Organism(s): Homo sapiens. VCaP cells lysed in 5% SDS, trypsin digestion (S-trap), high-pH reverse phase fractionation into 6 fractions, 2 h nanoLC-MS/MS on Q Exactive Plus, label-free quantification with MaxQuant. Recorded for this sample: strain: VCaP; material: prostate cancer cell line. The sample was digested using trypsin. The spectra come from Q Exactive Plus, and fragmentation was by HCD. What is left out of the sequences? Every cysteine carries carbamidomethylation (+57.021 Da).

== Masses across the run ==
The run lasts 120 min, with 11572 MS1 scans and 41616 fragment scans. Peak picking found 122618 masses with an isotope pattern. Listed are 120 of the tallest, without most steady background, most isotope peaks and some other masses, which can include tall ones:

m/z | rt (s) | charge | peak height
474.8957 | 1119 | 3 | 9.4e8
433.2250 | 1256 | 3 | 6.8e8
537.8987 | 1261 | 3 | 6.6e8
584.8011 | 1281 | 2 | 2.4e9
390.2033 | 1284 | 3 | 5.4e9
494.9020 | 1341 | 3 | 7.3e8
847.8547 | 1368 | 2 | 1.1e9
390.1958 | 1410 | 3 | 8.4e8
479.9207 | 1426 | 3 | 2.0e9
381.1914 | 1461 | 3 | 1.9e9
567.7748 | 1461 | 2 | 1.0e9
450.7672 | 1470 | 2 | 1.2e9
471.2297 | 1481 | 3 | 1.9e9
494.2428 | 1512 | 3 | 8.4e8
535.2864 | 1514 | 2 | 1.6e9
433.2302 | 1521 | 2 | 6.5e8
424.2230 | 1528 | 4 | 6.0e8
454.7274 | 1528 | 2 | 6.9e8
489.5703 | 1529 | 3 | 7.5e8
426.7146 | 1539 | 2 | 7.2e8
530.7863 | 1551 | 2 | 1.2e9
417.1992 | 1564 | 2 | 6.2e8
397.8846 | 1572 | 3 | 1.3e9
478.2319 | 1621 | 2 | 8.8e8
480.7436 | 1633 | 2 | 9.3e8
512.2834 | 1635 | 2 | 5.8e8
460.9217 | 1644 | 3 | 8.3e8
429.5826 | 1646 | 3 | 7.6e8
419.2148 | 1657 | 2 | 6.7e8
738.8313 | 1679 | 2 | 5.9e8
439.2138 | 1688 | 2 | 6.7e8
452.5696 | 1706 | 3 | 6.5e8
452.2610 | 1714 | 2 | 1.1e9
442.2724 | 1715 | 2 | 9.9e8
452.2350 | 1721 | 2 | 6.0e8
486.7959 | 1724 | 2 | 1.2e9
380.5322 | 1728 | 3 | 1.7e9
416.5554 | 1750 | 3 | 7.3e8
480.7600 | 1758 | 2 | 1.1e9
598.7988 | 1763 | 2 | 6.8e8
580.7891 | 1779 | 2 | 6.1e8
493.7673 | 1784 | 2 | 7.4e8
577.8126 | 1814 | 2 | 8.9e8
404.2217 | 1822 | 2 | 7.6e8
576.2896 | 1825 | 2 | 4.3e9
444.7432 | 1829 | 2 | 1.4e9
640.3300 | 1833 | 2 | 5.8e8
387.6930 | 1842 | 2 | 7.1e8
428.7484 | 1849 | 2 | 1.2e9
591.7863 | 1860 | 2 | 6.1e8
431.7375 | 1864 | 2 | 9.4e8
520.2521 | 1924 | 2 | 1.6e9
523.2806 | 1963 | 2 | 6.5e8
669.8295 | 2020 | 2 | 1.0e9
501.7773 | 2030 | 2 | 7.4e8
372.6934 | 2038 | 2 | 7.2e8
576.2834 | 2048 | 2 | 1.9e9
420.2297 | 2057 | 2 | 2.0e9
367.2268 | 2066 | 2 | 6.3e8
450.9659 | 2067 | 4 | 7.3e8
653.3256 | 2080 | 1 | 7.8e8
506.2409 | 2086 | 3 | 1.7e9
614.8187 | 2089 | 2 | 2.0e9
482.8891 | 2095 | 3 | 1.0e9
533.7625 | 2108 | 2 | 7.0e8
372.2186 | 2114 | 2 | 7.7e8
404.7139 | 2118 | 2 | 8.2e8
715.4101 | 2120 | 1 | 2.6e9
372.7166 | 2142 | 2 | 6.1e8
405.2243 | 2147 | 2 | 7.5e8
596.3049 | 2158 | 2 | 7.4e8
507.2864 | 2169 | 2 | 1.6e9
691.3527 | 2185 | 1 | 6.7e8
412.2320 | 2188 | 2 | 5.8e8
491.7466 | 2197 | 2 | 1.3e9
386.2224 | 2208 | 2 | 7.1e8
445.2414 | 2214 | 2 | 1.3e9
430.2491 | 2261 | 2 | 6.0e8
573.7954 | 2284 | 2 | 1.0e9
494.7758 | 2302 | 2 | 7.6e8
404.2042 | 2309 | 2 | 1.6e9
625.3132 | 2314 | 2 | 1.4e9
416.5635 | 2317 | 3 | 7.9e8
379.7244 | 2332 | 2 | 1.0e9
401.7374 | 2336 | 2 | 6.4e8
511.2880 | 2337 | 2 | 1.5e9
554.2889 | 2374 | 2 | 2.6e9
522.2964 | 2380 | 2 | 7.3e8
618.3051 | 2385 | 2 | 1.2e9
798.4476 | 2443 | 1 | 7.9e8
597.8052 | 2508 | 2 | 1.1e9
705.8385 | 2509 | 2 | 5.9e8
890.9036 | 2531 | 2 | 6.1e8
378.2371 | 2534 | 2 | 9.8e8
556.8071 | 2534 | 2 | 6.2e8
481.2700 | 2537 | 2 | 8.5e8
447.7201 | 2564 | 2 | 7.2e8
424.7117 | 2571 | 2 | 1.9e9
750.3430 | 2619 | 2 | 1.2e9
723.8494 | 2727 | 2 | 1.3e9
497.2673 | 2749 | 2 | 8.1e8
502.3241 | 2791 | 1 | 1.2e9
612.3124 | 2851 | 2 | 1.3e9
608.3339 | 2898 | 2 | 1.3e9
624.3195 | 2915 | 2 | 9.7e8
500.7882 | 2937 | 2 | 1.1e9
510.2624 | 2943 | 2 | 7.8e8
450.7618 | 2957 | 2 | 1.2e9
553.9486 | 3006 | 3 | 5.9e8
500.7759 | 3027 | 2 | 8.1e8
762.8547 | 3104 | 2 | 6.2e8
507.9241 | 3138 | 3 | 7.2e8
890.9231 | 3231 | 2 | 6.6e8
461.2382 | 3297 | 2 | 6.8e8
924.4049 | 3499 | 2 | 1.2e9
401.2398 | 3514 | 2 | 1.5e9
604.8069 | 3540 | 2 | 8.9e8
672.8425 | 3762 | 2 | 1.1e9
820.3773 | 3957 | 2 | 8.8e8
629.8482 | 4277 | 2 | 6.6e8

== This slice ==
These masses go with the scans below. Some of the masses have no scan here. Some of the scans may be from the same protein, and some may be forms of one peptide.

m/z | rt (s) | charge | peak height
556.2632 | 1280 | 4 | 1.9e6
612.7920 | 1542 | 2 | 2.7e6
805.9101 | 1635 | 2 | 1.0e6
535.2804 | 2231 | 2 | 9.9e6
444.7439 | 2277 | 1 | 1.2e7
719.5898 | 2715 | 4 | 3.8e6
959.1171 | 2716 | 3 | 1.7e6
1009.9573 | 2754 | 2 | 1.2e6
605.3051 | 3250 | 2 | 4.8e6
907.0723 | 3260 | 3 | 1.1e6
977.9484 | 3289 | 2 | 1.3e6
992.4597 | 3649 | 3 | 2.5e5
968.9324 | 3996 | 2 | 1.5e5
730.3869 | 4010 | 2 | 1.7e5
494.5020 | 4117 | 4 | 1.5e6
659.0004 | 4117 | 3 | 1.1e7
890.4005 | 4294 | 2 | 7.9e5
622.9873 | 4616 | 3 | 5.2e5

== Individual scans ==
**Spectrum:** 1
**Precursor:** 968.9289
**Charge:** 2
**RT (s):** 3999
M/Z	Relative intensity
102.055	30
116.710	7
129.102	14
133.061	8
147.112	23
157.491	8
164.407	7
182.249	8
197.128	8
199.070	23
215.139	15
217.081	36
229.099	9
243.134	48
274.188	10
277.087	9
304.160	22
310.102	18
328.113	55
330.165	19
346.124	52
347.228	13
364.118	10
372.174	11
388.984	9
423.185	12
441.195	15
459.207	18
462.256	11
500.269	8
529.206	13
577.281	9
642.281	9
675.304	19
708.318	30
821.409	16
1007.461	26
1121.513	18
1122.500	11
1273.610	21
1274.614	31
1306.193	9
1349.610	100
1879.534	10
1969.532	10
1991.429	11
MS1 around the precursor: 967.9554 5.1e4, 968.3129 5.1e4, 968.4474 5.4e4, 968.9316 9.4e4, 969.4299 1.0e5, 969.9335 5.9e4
Labelled peaks: 1349.61 = y12, 328.11 = b3-H2O, 346.12 = b3, 243.13 = internal EL, 217.08 = b2, 102.06 = a1, 708.32 = y6, 1007.46 = y9, 147.11 = y1, 199.07 = b2-H2O, 675.30 = y12++, 330.17 = internal SEL, 459.21 = b4, 1121.51 = y10, 821.41 = y7, 215.14 = internal EL-CO, 441.20 = b4-H2O, 129.10 = y1-H2O, 347.23 = y3, 529.21 = internal PMNGE, 462.26 = y4, 372.17 = internal ELE, 229.10 = internal PM, 577.28 = y5
Best hit: ESELEPMNGEIMDDSLK
Conf.: almost certain
Could also be: none in contention
Protein: Soluble lamin-associated protein of 75 kDa (FAM169A, Q9Y6X4)

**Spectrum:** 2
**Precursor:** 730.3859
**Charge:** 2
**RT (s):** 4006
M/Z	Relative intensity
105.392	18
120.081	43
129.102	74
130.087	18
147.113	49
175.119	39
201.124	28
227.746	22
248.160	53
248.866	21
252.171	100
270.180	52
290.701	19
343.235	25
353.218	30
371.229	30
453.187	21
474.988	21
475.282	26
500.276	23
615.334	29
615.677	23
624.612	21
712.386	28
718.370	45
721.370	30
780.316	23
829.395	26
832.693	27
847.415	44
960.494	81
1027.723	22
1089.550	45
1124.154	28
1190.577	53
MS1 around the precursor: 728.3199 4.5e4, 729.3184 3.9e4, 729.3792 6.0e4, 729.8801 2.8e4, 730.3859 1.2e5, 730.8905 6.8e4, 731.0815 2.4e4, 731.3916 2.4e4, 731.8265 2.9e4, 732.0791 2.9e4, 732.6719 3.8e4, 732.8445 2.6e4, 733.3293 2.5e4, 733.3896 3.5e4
Labelled peaks: 252.17 = b2-H2O, 960.49 = y8, 129.10 = a1, 248.16 = y2, 1190.58 = y10, 270.18 = b2, 147.11 = y1, 718.37 = y6, 1089.55 = y9, 847.42 = y7, 353.22 = b3-H2O, 371.23 = b3, 721.37 = precursor-H2O++, 829.40 = y7-H2O, 475.28 = y4, 343.24 = a3, 500.28 = b4, 130.09 = y1-NH3
Best hit: [Formyl]-KLTELENELNTK
Conf.: about even
Could also be: K[Formyl]LTELENELNTK, less likely
Protein: Afadin (AFDN, P55196)

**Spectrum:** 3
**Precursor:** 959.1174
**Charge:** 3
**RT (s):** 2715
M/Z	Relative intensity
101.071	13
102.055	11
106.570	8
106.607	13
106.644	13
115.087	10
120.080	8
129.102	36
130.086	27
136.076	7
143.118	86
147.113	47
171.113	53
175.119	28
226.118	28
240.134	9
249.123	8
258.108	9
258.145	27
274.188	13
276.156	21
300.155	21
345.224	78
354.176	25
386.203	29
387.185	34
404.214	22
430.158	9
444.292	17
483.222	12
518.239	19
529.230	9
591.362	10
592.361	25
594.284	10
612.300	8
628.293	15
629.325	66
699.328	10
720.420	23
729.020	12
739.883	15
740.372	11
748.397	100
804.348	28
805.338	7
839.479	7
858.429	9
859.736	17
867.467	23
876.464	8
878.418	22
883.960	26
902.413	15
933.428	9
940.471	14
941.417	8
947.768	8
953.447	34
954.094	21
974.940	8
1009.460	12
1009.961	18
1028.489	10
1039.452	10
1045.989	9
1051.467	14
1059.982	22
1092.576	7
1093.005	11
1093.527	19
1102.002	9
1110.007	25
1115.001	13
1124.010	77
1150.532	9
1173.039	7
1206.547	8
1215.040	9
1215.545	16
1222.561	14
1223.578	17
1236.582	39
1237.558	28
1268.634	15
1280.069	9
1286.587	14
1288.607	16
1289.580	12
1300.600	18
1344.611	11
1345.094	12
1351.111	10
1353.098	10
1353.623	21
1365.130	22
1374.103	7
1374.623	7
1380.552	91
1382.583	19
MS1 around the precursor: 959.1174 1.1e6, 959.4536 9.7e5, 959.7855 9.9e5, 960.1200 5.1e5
Labelled peaks: 748.40 = y13++, 1380.55 = b12, 143.12 = a2, 1124.01 = b20++, 629.33 = y5, 171.11 = b2, 147.11 = y1, 1236.58 = b22++, 129.10 = y1-H2O, 387.19 = y3-NH3, 953.45 = precursor-NH3+++, 386.20 = y3-H2O, 804.35 = b14++, 226.12 = internal QP, 130.09 = y1-NH3, 258.15 = y2-H2O, 883.96 = y15++, 354.18 = internal QPQ, 1059.98 = b19++, 1365.13 = b24++, 404.21 = y3, 300.16 = b3, 276.16 = y2, 1009.96 = b18++ M+1, 1300.60 = b23++, 1288.61 = y22++, 902.41 = y23+++, 739.88 = y13-NH3++, 1268.63 = y11, 1051.47 = b19-NH3++, 101.07 = immonium Q, 1115.00 = b20-H2O++, 1009.46 = b18++, 483.22 = internal PQQE, 102.06 = immonium E, 1344.61 = y23-NH3++, 1280.07 = y22-NH3++, 258.11 = internal QE, 858.43 = y7, 1150.53 = y20++, 612.30 = y5-NH3, 1206.55 = y21-NH3++, 120.08 = immonium F
Best hit: GIEFEDESSDRDARPALETQPQQEK
Conf.: almost certain
Could also be: none in contention
Protein: Soluble lamin-associated protein of 75 kDa (FAM169A, Q9Y6X4)

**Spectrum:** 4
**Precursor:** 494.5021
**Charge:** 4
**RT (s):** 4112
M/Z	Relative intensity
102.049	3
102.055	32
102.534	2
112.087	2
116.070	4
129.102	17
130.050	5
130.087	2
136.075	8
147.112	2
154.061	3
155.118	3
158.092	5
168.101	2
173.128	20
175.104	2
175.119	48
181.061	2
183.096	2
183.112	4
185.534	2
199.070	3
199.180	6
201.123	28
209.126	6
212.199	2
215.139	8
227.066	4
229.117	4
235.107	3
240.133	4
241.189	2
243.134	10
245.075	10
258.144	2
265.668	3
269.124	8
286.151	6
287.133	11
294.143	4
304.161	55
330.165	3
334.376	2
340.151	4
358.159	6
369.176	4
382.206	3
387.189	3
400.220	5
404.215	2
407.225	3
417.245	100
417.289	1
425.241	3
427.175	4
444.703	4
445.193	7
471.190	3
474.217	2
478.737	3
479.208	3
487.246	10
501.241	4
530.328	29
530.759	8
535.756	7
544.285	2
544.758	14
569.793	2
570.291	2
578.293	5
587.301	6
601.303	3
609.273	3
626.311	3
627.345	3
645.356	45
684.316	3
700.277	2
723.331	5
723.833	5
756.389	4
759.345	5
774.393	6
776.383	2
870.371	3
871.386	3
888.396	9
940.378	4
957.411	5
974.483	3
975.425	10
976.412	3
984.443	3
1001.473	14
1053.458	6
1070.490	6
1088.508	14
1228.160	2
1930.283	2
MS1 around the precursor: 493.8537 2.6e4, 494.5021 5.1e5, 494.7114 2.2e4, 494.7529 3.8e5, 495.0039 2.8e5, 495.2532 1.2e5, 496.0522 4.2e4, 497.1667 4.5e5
Labelled peaks: 417.25 = y3, 304.16 = y2, 175.12 = y1, 645.36 = y5, 102.06 = immonium E, 530.33 = y4, 201.12 = internal IS, 173.13 = internal IS-CO, 1088.51 = b9, 544.76 = b9++, 1001.47 = b8, 287.13 = y2-NH3, 245.08 = internal ED, 243.13 = internal EI, 888.40 = b7, 215.14 = internal EI-CO, 535.76 = b9-H2O++, 445.19 = internal DEIS, 1070.49 = b9-H2O, 774.39 = y6, 209.13 = y3++, 286.15 = y2-H2O, 358.16 = internal DEI, 158.09 = y1-NH3, 759.35 = b6, 400.22 = y3-NH3, 723.83 = b12++ M+1, 723.33 = b12++, 227.07 = internal ED-H2O, 229.12 = internal DL, 240.13 = b2-H2O, 369.18 = b3-H2O, 183.11 = internal IS-H2O, 340.15 = internal DEI-H2O, 756.39 = y6-H2O, 444.70 = b7++, 501.24 = b8++, 601.30 = b10++, 265.67 = y4++, 627.35 = y5-H2O, 387.19 = b3, 984.44 = b8-NH3, 626.31 = b5-H2O, 330.17 = internal EIS, 258.14 = b2, 112.09 = immonium R-NH3
Best hit: KEEKEDEISLEDLIER
Conf.: almost certain
Could also be: none in contention
Protein: Zinc finger CCCH domain-containing protein 15 (ZC3H15, Q8WU90)

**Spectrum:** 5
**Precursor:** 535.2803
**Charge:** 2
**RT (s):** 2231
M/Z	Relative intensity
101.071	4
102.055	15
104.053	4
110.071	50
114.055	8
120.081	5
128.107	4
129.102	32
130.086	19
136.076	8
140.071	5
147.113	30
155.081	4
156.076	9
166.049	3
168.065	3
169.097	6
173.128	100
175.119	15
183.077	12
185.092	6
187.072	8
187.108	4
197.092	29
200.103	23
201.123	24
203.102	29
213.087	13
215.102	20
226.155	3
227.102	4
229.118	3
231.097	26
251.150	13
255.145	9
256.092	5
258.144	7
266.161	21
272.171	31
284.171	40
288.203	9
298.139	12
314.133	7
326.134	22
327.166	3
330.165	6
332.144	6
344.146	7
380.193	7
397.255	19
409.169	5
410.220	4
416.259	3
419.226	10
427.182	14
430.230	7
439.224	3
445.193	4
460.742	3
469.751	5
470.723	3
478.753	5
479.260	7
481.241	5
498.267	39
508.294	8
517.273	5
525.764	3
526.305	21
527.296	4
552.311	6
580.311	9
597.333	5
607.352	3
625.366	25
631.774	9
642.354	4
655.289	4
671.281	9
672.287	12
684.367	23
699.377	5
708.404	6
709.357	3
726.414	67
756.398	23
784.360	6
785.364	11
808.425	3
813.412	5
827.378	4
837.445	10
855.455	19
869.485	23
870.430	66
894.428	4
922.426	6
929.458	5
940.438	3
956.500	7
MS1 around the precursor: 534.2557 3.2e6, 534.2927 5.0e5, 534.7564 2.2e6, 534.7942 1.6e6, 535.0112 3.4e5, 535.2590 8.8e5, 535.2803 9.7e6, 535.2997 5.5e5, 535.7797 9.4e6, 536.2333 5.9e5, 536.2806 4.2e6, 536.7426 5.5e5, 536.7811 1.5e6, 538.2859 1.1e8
Labelled peaks: 726.41 = y6, 110.07 = immonium H, 284.17 = y2, 129.10 = y1-H2O, 147.11 = y1, 197.09 = b2-H2O, 625.37 = y5, 326.13 = b3-H2O, 266.16 = y2-H2O, 215.10 = b2, 130.09 = y1-NH3, 855.46 = y7, 397.26 = y3, 102.06 = immonium E, 427.18 = b4-H2O, 419.23 = y7-H2O++, 837.45 = y7-H2O, 114.06 = b1, 344.15 = b3, 956.50 = y8, 479.26 = internal VELH, 380.19 = internal ELH, 314.13 = internal TET-H2O, 332.14 = internal TET, 330.17 = internal ETV, 708.40 = y6-H2O, 469.75 = y8-H2O++, 478.75 = y8++, 187.11 = a2, 655.29 = b6-H2O, 445.19 = b4, 607.35 = y5-H2O
Best hit: [Acetyl]-ATETVELHK
Conf.: almost certain
Could also be: none in contention
Protein: SAP domain-containing ribonucleoprotein (SARNP, P82979)

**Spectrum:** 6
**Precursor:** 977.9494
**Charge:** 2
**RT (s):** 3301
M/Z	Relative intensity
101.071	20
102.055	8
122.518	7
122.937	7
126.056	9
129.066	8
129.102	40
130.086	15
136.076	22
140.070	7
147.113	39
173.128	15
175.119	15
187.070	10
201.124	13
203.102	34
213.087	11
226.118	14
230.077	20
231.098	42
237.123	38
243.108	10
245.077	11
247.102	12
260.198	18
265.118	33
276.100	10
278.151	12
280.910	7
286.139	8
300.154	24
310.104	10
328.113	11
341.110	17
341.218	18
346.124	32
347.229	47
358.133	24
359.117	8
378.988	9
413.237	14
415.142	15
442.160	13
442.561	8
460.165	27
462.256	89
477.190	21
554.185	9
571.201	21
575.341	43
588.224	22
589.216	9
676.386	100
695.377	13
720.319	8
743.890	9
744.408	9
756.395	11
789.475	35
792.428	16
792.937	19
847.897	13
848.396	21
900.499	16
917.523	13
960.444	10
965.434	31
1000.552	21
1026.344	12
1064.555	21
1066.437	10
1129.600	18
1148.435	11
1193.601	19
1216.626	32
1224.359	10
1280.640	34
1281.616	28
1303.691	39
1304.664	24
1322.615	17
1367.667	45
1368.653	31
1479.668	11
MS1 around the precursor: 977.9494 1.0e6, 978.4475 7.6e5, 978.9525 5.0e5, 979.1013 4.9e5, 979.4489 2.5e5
Labelled peaks: 676.39 = y6, 462.26 = y4, 347.23 = y3, 1367.67 = y12, 575.34 = y5, 231.10 = b2, 129.10 = y1-H2O, 147.11 = y1, 789.48 = y7, 203.10 = a2, 1280.64 = y11, 346.12 = b3, 460.17 = b4, 358.13 = internal DNQ, 588.22 = b5, 571.20 = b5-NH3, 1064.56 = y9, 230.08 = internal DN, 101.07 = immonium Q, 1193.60 = y10, 260.20 = y2, 341.11 = internal EDN-H2O, 900.50 = y8-NH3, 173.13 = internal SL-CO, 130.09 = y1-NH3, 442.16 = b4-H2O, 917.52 = y8, 201.12 = internal SL, 328.11 = b3-H2O, 245.08 = internal ED, 213.09 = b2-H2O, 243.11 = internal NQ, 276.10 = internal M[Oxidation]Q, 359.12 = internal EDN, 102.06 = immonium E
Best hit: TEDNQSSEM[Oxidation]QLTIDSLK
Conf.: almost certain
Could also be: none in contention
Protein: Soluble lamin-associated protein of 75 kDa (FAM169A, Q9Y6X4)

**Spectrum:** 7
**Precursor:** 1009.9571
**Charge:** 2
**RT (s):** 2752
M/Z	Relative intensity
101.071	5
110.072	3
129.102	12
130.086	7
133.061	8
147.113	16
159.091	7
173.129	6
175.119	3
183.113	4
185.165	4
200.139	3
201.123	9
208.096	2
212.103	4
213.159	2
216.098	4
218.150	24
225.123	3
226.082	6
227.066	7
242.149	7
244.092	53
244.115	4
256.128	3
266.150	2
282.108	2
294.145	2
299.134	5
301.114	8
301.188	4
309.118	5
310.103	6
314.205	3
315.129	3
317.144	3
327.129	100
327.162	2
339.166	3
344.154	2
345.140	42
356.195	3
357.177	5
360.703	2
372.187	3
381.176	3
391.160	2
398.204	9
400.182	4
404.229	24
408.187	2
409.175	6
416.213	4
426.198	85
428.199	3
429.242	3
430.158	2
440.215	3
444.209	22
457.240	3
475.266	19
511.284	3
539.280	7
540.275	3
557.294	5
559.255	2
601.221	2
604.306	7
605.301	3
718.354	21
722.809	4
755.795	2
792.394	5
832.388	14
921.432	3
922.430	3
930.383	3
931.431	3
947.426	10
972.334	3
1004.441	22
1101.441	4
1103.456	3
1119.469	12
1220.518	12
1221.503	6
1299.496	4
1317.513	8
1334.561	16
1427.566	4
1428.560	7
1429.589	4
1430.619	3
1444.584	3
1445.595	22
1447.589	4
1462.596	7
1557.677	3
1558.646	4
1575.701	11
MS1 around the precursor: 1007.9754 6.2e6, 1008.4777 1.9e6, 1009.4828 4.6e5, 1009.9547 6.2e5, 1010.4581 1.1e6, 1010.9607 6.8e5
Labelled peaks: 327.13 = b3-H2O, 426.20 = b4-H2O, 244.09 = b2, 345.14 = b3, 404.23 = y3, 218.15 = y2, 1004.44 = y9, 444.21 = b4, 1445.60 = y13-NH3, 718.35 = y6, 475.27 = y4, 1334.56 = y12, 147.11 = y1, 832.39 = y7, 1220.52 = y11, 129.10 = y1-H2O, 1119.47 = y10, 1575.70 = y14, 947.43 = y8, 201.12 = y2-NH3, 604.31 = y5, 227.07 = b2-NH3, 130.09 = y1-NH3, 159.09 = immonium W, 242.15 = internal IQ, 539.28 = b5-H2O, 226.08 = b2-H2O, 557.29 = b5, 101.07 = immonium Q, 416.21 = a4, 722.81 = y13-H2O++, 216.10 = a2, 185.17 = internal VI-CO, 317.14 = a3, 315.13 = internal NEA, 200.14 = y2-H2O, 356.20 = internal IQN, 457.24 = internal IQNT, 314.21 = internal TVI, 344.15 = internal QNT, 213.16 = internal VI
Best hit: DQTVIQNTDGN[Deamidated]NNEAWAK
Conf.: highly likely
Could also be: DQTVIQNTDGNN[Deamidated]NEAWAK, less likely
Protein: Serotransferrin (TF, Q29443, Bos taurus), a common contaminant

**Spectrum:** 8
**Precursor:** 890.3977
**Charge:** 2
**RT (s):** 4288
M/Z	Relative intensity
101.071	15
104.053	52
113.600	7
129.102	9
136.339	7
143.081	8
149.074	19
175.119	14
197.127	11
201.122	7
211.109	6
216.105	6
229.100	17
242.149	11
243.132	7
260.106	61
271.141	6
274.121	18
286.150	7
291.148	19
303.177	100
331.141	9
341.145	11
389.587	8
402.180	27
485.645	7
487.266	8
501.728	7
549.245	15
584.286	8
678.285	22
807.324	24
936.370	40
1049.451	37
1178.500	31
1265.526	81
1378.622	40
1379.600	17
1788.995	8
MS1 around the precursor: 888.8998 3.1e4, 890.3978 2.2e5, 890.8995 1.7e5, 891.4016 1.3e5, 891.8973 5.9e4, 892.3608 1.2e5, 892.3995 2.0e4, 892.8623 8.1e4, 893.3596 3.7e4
Labelled peaks: 303.18 = y2, 1265.53 = y10, 260.11 = internal MQ, 104.05 = immonium M, 1378.62 = y11, 936.37 = y7, 1049.45 = y8, 1178.50 = y9, 402.18 = b4, 807.32 = y6, 678.29 = y5, 274.12 = b3, 549.25 = y4, 101.07 = immonium Q, 175.12 = y1, 242.15 = internal QL, 331.14 = internal AMQ, 143.08 = b2, 584.29 = b6-H2O, 201.12 = internal LS, 243.13 = internal EL, 286.15 = y2-NH3
Best hit: AAMQLSELEEEMDQR
Conf.: almost certain
Could also be: none in contention
Protein: Ras and EF-hand domain-containing protein (RASEF, Q8IZ41)

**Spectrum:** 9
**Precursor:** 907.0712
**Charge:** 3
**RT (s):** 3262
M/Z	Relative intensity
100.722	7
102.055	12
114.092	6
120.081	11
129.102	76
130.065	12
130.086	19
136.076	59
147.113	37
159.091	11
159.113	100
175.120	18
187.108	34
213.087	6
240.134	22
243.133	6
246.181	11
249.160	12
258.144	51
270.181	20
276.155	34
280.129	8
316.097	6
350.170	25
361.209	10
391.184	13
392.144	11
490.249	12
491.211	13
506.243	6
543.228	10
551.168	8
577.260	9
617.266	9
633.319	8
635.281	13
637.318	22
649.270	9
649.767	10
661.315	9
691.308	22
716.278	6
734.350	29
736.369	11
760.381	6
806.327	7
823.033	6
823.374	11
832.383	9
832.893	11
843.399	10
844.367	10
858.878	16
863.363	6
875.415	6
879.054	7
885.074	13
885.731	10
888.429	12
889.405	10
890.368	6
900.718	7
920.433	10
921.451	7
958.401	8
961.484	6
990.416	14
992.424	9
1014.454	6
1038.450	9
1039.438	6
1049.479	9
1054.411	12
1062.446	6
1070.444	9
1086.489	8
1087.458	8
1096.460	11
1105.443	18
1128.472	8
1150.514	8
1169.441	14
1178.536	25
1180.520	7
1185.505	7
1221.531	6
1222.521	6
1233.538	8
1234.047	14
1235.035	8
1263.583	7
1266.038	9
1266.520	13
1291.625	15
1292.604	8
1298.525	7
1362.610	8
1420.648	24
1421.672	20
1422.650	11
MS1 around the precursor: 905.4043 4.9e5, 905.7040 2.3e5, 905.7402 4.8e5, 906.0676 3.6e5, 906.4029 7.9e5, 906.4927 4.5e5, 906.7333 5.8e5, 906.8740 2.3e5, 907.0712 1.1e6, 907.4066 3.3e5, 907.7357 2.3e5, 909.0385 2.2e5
Labelled peaks: 159.11 = a2, 129.10 = y1-H2O, 136.08 = immonium Y, 258.14 = y2-H2O, 147.11 = y1, 276.16 = y2, 187.11 = b2, 350.17 = b3, 1178.54 = b10, 1420.65 = b12, 637.32 = b11-H2O++, 691.31 = y5, 130.09 = y1-NH3, 1105.44 = y9-CH4SO, 1291.63 = b11, 1234.05 = y20-CH4SO++, 990.42 = y8-CH4SO, 1169.44 = y9, 391.18 = y3, 1054.41 = y8, 102.06 = immonium E, 823.37 = b14-H2O++, 159.09 = immonium W, 649.77 = y10++ M+1, 920.43 = b8, 844.37 = y20+++, 1266.04 = y20++, 649.27 = y10++, 1070.44 = y17++, 1049.48 = b9, 577.26 = y4, 832.38 = b14++, 1233.54 = y10-CH4SO, 280.13 = y4-H2O++, 900.72 = precursor-NH3+++, 806.33 = y6, 1062.45 = b18-NH3++, 243.13 = internal EL, 1221.53 = b20++, 890.37 = y14-H2O++
Best hit: SVYIDARDEELEKDTM[Oxidation]DNWDEK as its M+2 isotope
Conf.: almost certain
Could also be: none in contention
Protein: Zinc finger CCCH domain-containing protein 15 (ZC3H15, Q8WU90)

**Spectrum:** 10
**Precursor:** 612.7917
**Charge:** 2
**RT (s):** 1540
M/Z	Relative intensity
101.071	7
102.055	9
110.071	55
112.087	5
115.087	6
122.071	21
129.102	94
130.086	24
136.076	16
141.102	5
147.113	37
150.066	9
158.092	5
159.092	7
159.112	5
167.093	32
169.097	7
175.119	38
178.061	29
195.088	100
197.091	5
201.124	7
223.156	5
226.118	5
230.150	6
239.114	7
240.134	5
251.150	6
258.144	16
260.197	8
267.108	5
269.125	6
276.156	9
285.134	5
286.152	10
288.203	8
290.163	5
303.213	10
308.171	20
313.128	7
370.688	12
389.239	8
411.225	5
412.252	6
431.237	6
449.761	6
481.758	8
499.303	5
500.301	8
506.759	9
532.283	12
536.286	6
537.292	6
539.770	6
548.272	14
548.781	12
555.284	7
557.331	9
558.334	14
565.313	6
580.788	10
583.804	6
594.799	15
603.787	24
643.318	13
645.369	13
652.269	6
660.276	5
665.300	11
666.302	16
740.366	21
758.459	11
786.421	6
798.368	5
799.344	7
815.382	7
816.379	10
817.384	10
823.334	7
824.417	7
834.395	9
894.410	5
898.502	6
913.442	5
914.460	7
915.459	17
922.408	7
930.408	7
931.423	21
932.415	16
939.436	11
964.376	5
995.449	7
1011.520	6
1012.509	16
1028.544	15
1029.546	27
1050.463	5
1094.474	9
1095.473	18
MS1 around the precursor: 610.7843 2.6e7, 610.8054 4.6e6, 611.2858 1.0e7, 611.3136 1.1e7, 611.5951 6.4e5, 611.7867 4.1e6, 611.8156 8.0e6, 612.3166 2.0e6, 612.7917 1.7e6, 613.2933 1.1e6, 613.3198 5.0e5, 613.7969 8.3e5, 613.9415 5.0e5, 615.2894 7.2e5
Labelled peaks: 175.12 = y1, 603.79 = precursor-H2O++, 136.08 = immonium Y, 548.27 = y8++, 939.44 = y7, 286.15 = b2, 102.06 = a1, 101.07 = immonium Q, 824.42 = y6, 823.33 = b6, 922.41 = b7, 269.13 = b2-NH3, 565.31 = y4, 660.28 = b5, 158.09 = y1-NH3, 1050.46 = b8, 894.41 = a7, 112.09 = immonium R-NH3
Best hit: ERDMQYVQR
Conf.: highly likely
Could also be: none in contention
Protein: Cytoplasmic 60S subunit biogenesis factor ZNF622 (ZNF622, Q969S3)

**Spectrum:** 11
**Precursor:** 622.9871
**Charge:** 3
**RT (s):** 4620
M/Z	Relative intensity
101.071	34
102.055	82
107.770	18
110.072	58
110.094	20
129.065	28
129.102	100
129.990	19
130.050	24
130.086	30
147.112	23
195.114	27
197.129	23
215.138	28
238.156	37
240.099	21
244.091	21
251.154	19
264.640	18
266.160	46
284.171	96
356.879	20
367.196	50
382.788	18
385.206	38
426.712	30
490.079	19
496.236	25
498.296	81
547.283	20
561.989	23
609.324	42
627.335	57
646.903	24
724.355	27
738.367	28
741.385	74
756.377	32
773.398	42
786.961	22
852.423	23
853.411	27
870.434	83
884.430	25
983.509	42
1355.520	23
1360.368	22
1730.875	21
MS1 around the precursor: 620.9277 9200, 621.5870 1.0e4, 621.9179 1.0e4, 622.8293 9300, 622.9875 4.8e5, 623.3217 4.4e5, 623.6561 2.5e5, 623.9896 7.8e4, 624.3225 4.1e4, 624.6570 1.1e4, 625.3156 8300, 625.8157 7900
Labelled peaks: 129.10 = y1-H2O, 284.17 = y2, 870.43 = y7, 102.06 = immonium E, 498.30 = b4, 741.39 = y6, 110.07 = immonium H, 627.34 = b5, 367.20 = b3-H2O, 266.16 = y2-H2O, 609.32 = b5-H2O, 983.51 = y8, 385.21 = b3, 238.16 = b2-H2O, 101.07 = immonium Q, 756.38 = b6, 426.71 = y7-H2O++, 130.09 = y1-NH3, 215.14 = internal TL, 738.37 = b6-H2O, 724.36 = y6-NH3, 853.41 = y7-NH3, 884.43 = b7, 197.13 = internal TL-H2O, 852.42 = y7-H2O, 147.11 = y1, 244.09 = internal EN, 547.28 = y9-H2O++
Best hit: [Formyl]-VKELEEQLENETLHK
Conf.: highly likely
Could also be: none in contention
Protein: Shootin-1 (SHTN1, A0MZ66)

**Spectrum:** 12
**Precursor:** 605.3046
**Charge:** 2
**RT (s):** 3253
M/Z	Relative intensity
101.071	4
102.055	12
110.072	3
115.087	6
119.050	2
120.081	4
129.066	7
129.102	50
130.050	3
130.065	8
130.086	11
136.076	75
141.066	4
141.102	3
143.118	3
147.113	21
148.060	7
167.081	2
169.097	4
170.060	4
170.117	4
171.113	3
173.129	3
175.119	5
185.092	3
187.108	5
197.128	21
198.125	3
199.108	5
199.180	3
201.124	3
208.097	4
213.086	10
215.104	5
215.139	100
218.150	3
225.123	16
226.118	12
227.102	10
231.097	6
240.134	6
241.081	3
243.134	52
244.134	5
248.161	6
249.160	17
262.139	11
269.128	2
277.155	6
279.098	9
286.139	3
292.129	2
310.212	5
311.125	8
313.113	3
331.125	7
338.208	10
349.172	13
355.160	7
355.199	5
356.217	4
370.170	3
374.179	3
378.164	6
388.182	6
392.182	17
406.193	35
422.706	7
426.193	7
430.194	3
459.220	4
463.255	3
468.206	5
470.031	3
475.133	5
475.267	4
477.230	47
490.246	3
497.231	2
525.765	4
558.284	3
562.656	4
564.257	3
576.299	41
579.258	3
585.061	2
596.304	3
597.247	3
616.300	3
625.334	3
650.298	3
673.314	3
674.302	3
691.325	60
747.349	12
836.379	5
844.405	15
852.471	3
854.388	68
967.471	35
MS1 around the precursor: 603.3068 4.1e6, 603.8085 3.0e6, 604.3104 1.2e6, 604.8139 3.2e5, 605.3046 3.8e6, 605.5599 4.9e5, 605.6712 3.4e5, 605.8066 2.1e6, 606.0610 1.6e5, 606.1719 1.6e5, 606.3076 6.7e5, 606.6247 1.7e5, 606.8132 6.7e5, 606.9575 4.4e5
Labelled peaks: 215.14 = a2, 136.08 = immonium Y, 854.39 = y8, 691.33 = y7, 243.13 = b2, 129.10 = y1-H2O, 477.23 = y5, 576.30 = y6, 967.47 = y9, 406.19 = y4, 147.11 = y1, 249.16 = internal LY-CO, 392.18 = internal LYD, 225.12 = b2-H2O, 349.17 = y3, 102.06 = a1, 130.09 = y1-NH3, 262.14 = y2, 338.21 = b3-H2O, 279.10 = internal YD, 331.13 = internal AGSD, 129.07 = internal AG, 277.16 = internal LY, 388.18 = y4-H2O, 378.16 = internal YDV, 215.10 = internal DV, 187.11 = internal DV-CO, 836.38 = y8-H2O, 459.22 = y5-H2O, 356.22 = b3, 101.07 = internal AG-CO, 286.14 = internal DVA, 673.31 = y7-H2O, 558.28 = y6-H2O, 616.30 = b5-H2O, 171.11 = internal VA, 674.30 = y7-NH3, 143.12 = internal VA-CO
Best hit: ELLYDVAGSDK
Conf.: almost certain
Could also be: none in contention
Protein: Phospholipase A and acyltransferase 3 (PLAAT3, P53816)

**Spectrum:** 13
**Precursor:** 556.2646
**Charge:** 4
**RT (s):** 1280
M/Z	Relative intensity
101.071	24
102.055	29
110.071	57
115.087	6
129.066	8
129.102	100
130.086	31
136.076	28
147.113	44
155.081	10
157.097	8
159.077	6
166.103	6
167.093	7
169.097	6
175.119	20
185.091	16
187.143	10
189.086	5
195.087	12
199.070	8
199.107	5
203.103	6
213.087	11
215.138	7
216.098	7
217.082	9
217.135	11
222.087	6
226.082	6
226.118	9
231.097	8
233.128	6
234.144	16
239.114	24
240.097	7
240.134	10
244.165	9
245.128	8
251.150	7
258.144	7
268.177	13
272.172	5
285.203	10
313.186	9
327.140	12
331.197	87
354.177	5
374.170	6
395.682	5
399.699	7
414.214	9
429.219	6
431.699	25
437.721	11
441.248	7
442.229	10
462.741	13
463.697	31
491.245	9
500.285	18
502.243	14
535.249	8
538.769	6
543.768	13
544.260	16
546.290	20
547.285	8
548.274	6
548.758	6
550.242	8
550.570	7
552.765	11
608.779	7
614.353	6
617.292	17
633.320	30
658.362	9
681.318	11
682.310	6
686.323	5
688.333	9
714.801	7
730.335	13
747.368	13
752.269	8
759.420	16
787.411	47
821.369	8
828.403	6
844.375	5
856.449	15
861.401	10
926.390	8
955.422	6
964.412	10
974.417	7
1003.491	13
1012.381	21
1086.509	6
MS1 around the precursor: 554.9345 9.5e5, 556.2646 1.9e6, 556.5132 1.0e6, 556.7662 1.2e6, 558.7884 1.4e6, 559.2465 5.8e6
Labelled peaks: 129.10 = y1-H2O, 331.20 = y3, 787.41 = b6, 147.11 = y1, 130.09 = y1-NH3, 633.32 = y6, 102.06 = immonium E, 101.07 = immonium Q, 546.29 = y5, 617.29 = b10++, 234.14 = y2, 544.26 = b9-NH3++, 502.24 = b8++, 268.18 = b2-NH3, 747.37 = y7, 543.77 = b9-H2O++, 730.34 = y7-NH3, 1003.49 = b8, 681.32 = b11++, 552.77 = b9++, 437.72 = b7++, 442.23 = y4-NH3, 285.20 = b2, 861.40 = y8, 313.19 = y3-H2O, 658.36 = b5, 157.10 = y3-H2O++, 608.78 = b10-NH3++, 441.25 = y4-H2O, 166.10 = y3++, 374.17 = internal PFE, 429.22 = b7-NH3++, 1086.51 = b9-H2O, 844.38 = y8-NH3
Best hit: KRPFEESETEQNNSSQPSK
Conf.: almost certain
Could also be: none in contention
Protein: Leucine-rich repeat-containing protein 42 (LRRC42, Q9Y546)

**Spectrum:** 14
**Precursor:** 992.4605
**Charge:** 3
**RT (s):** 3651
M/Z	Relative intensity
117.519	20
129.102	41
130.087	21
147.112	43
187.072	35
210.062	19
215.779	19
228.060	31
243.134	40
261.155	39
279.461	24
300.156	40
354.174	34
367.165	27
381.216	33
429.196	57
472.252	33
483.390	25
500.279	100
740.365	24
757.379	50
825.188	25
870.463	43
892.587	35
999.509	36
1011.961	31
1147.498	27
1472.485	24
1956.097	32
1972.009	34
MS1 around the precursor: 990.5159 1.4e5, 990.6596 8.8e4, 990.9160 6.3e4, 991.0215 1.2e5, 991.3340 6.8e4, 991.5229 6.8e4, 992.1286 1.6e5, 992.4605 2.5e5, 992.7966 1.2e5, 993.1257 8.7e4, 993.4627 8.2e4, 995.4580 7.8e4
Labelled peaks: 500.28 = y5, 429.20 = b4, 757.38 = y7, 147.11 = y1, 870.46 = y8, 129.10 = y1-H2O, 300.16 = b3, 243.13 = internal EI, 261.16 = y2, 999.51 = y9, 187.07 = b2, 354.17 = internal PAAN, 740.37 = y7-NH3, 130.09 = y1-NH3
Best hit: GEIEIESDAPMKEQEAAM[Oxidation]EIQEPAANK as its M+1 isotope
Conf.: about even
Could also be: GEIEIESDAPM[Oxidation]KEQEAAMEIQEPAANK as its M+1 isotope, less likely
Protein: PHD finger protein 3 (PHF3, Q92576)

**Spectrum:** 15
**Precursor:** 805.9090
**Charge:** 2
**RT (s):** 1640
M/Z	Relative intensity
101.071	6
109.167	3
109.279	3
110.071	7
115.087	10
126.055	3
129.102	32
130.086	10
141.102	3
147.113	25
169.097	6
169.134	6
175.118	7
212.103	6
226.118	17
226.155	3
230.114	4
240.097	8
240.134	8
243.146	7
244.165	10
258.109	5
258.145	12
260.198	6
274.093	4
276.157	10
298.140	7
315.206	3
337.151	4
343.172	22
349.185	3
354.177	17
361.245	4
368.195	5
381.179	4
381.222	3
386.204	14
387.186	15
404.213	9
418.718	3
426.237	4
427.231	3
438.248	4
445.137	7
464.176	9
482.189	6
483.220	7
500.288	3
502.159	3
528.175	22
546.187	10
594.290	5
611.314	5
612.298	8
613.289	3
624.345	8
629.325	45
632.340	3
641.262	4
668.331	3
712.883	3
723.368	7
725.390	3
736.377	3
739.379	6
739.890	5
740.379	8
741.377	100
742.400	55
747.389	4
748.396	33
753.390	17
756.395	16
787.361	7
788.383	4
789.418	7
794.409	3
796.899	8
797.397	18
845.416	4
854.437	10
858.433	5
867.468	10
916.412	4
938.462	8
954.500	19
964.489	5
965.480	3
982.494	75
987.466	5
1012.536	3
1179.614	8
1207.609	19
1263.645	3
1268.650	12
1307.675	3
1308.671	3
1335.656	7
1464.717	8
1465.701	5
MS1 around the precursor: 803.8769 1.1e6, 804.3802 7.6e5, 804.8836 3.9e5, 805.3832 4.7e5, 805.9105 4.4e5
Compared with scan 3, this peptide measures about 1264.53 Da lighter. The peaks in common include that scan's y1, y2, y3, y5, y7, y11 and y13++. Moved by the same mass, divided by the ion's charge: that scan's b23++ to 668.33 (b12++ here).
Labelled peaks: 982.49 = b9, 629.33 = y5, 748.40 = y13++, 129.10 = y1-H2O, 147.11 = y1, 343.17 = b3, 1207.61 = b11, 954.50 = a9, 797.40 = precursor-NH3++, 354.18 = internal QPQ, 226.12 = internal QP, 753.39 = b7, 387.19 = y3-NH3, 386.20 = y3-H2O, 1268.65 = y11, 258.15 = y2-H2O, 276.16 = y2, 854.44 = b8, 130.09 = y1-NH3, 404.21 = y3, 624.35 = b6, 240.10 = internal QE-H2O, 612.30 = y5-NH3, 796.90 = precursor-H2O++, 1179.61 = a11, 1464.72 = b13, 483.22 = internal PQQE, 1335.66 = b12, 101.07 = immonium Q, 169.10 = internal PA, 739.38 = y6-H2O, 212.10 = internal TQ-H2O, 258.11 = internal QE, 964.49 = b9-H2O, 987.47 = y8, 739.89 = y13-NH3++, 611.31 = y5-H2O, 858.43 = y7, 368.20 = b7-H2O++, 230.11 = internal TQ, 418.72 = b8-H2O++, 1308.67 = a12 M+1, 725.39 = a7, 141.10 = internal PA-CO, 1307.68 = a12, 668.33 = b12++, 712.88 = y12++, 965.48 = b9-NH3
Best hit: DARPALETQPQQEK
Conf.: almost certain
Could also be: none in contention
Protein: Soluble lamin-associated protein of 75 kDa (FAM169A, Q9Y6X4)

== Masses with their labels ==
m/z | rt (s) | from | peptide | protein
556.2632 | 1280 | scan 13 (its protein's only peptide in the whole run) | KRPFEESETEQNNSSQPSK | LRRC42 (rests on one peptide)
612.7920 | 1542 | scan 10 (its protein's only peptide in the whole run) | ERDMQYVQR | ZNF622 (rests on one peptide)
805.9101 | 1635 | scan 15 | DARPALETQPQQEK | FAM169A
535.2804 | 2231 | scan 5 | [Acetyl]-ATETVELHK | SARNP
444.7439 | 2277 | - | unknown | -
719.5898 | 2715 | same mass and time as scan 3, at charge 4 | GIEFEDESSDRDARPALETQPQQEK | FAM169A
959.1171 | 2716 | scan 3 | GIEFEDESSDRDARPALETQPQQEK | FAM169A
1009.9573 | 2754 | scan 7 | DQTVIQNTDGN[Deamidated]NNEAWAK (site uncertain) | TF of Bos taurus, a contaminant
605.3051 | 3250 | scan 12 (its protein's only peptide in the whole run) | ELLYDVAGSDK | PLAAT3 (rests on one peptide)
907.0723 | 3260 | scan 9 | SVYIDARDEELEKDTM[Oxidation]DNWDEK as its M+2 isotope | ZC3H15
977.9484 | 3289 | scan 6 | TEDNQSSEM[Oxidation]QLTIDSLK | FAM169A
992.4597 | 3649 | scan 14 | GEIEIESDAPMKEQEAAM[Oxidation]EIQEPAANK as its M+1 isotope (site uncertain) | PHF3
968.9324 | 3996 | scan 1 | ESELEPMNGEIMDDSLK | FAM169A
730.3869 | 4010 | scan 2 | [Formyl]-KLTELENELNTK (site uncertain) | AFDN
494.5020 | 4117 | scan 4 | KEEKEDEISLEDLIER | ZC3H15
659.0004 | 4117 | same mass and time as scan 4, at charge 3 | KEEKEDEISLEDLIER | ZC3H15
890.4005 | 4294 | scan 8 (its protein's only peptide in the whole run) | AAMQLSELEEEMDQR | RASEF (rests on one peptide)
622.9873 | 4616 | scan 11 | [Formyl]-VKELEEQLENETLHK | SHTN1

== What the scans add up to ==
- Scans 1, 3, 6 and 15: 4 peptides of Soluble lamin-associated protein of 75 kDa (FAM169A, Q9Y6X4). These scans cover residues 293-309, 391-415 and 421-437 of its 670 residues.
- Scans 4 and 9: 2 peptides of Zinc finger CCCH domain-containing protein 15 (ZC3H15, Q8WU90). These scans cover residues 135-156 and 223-238 of its 426 residues.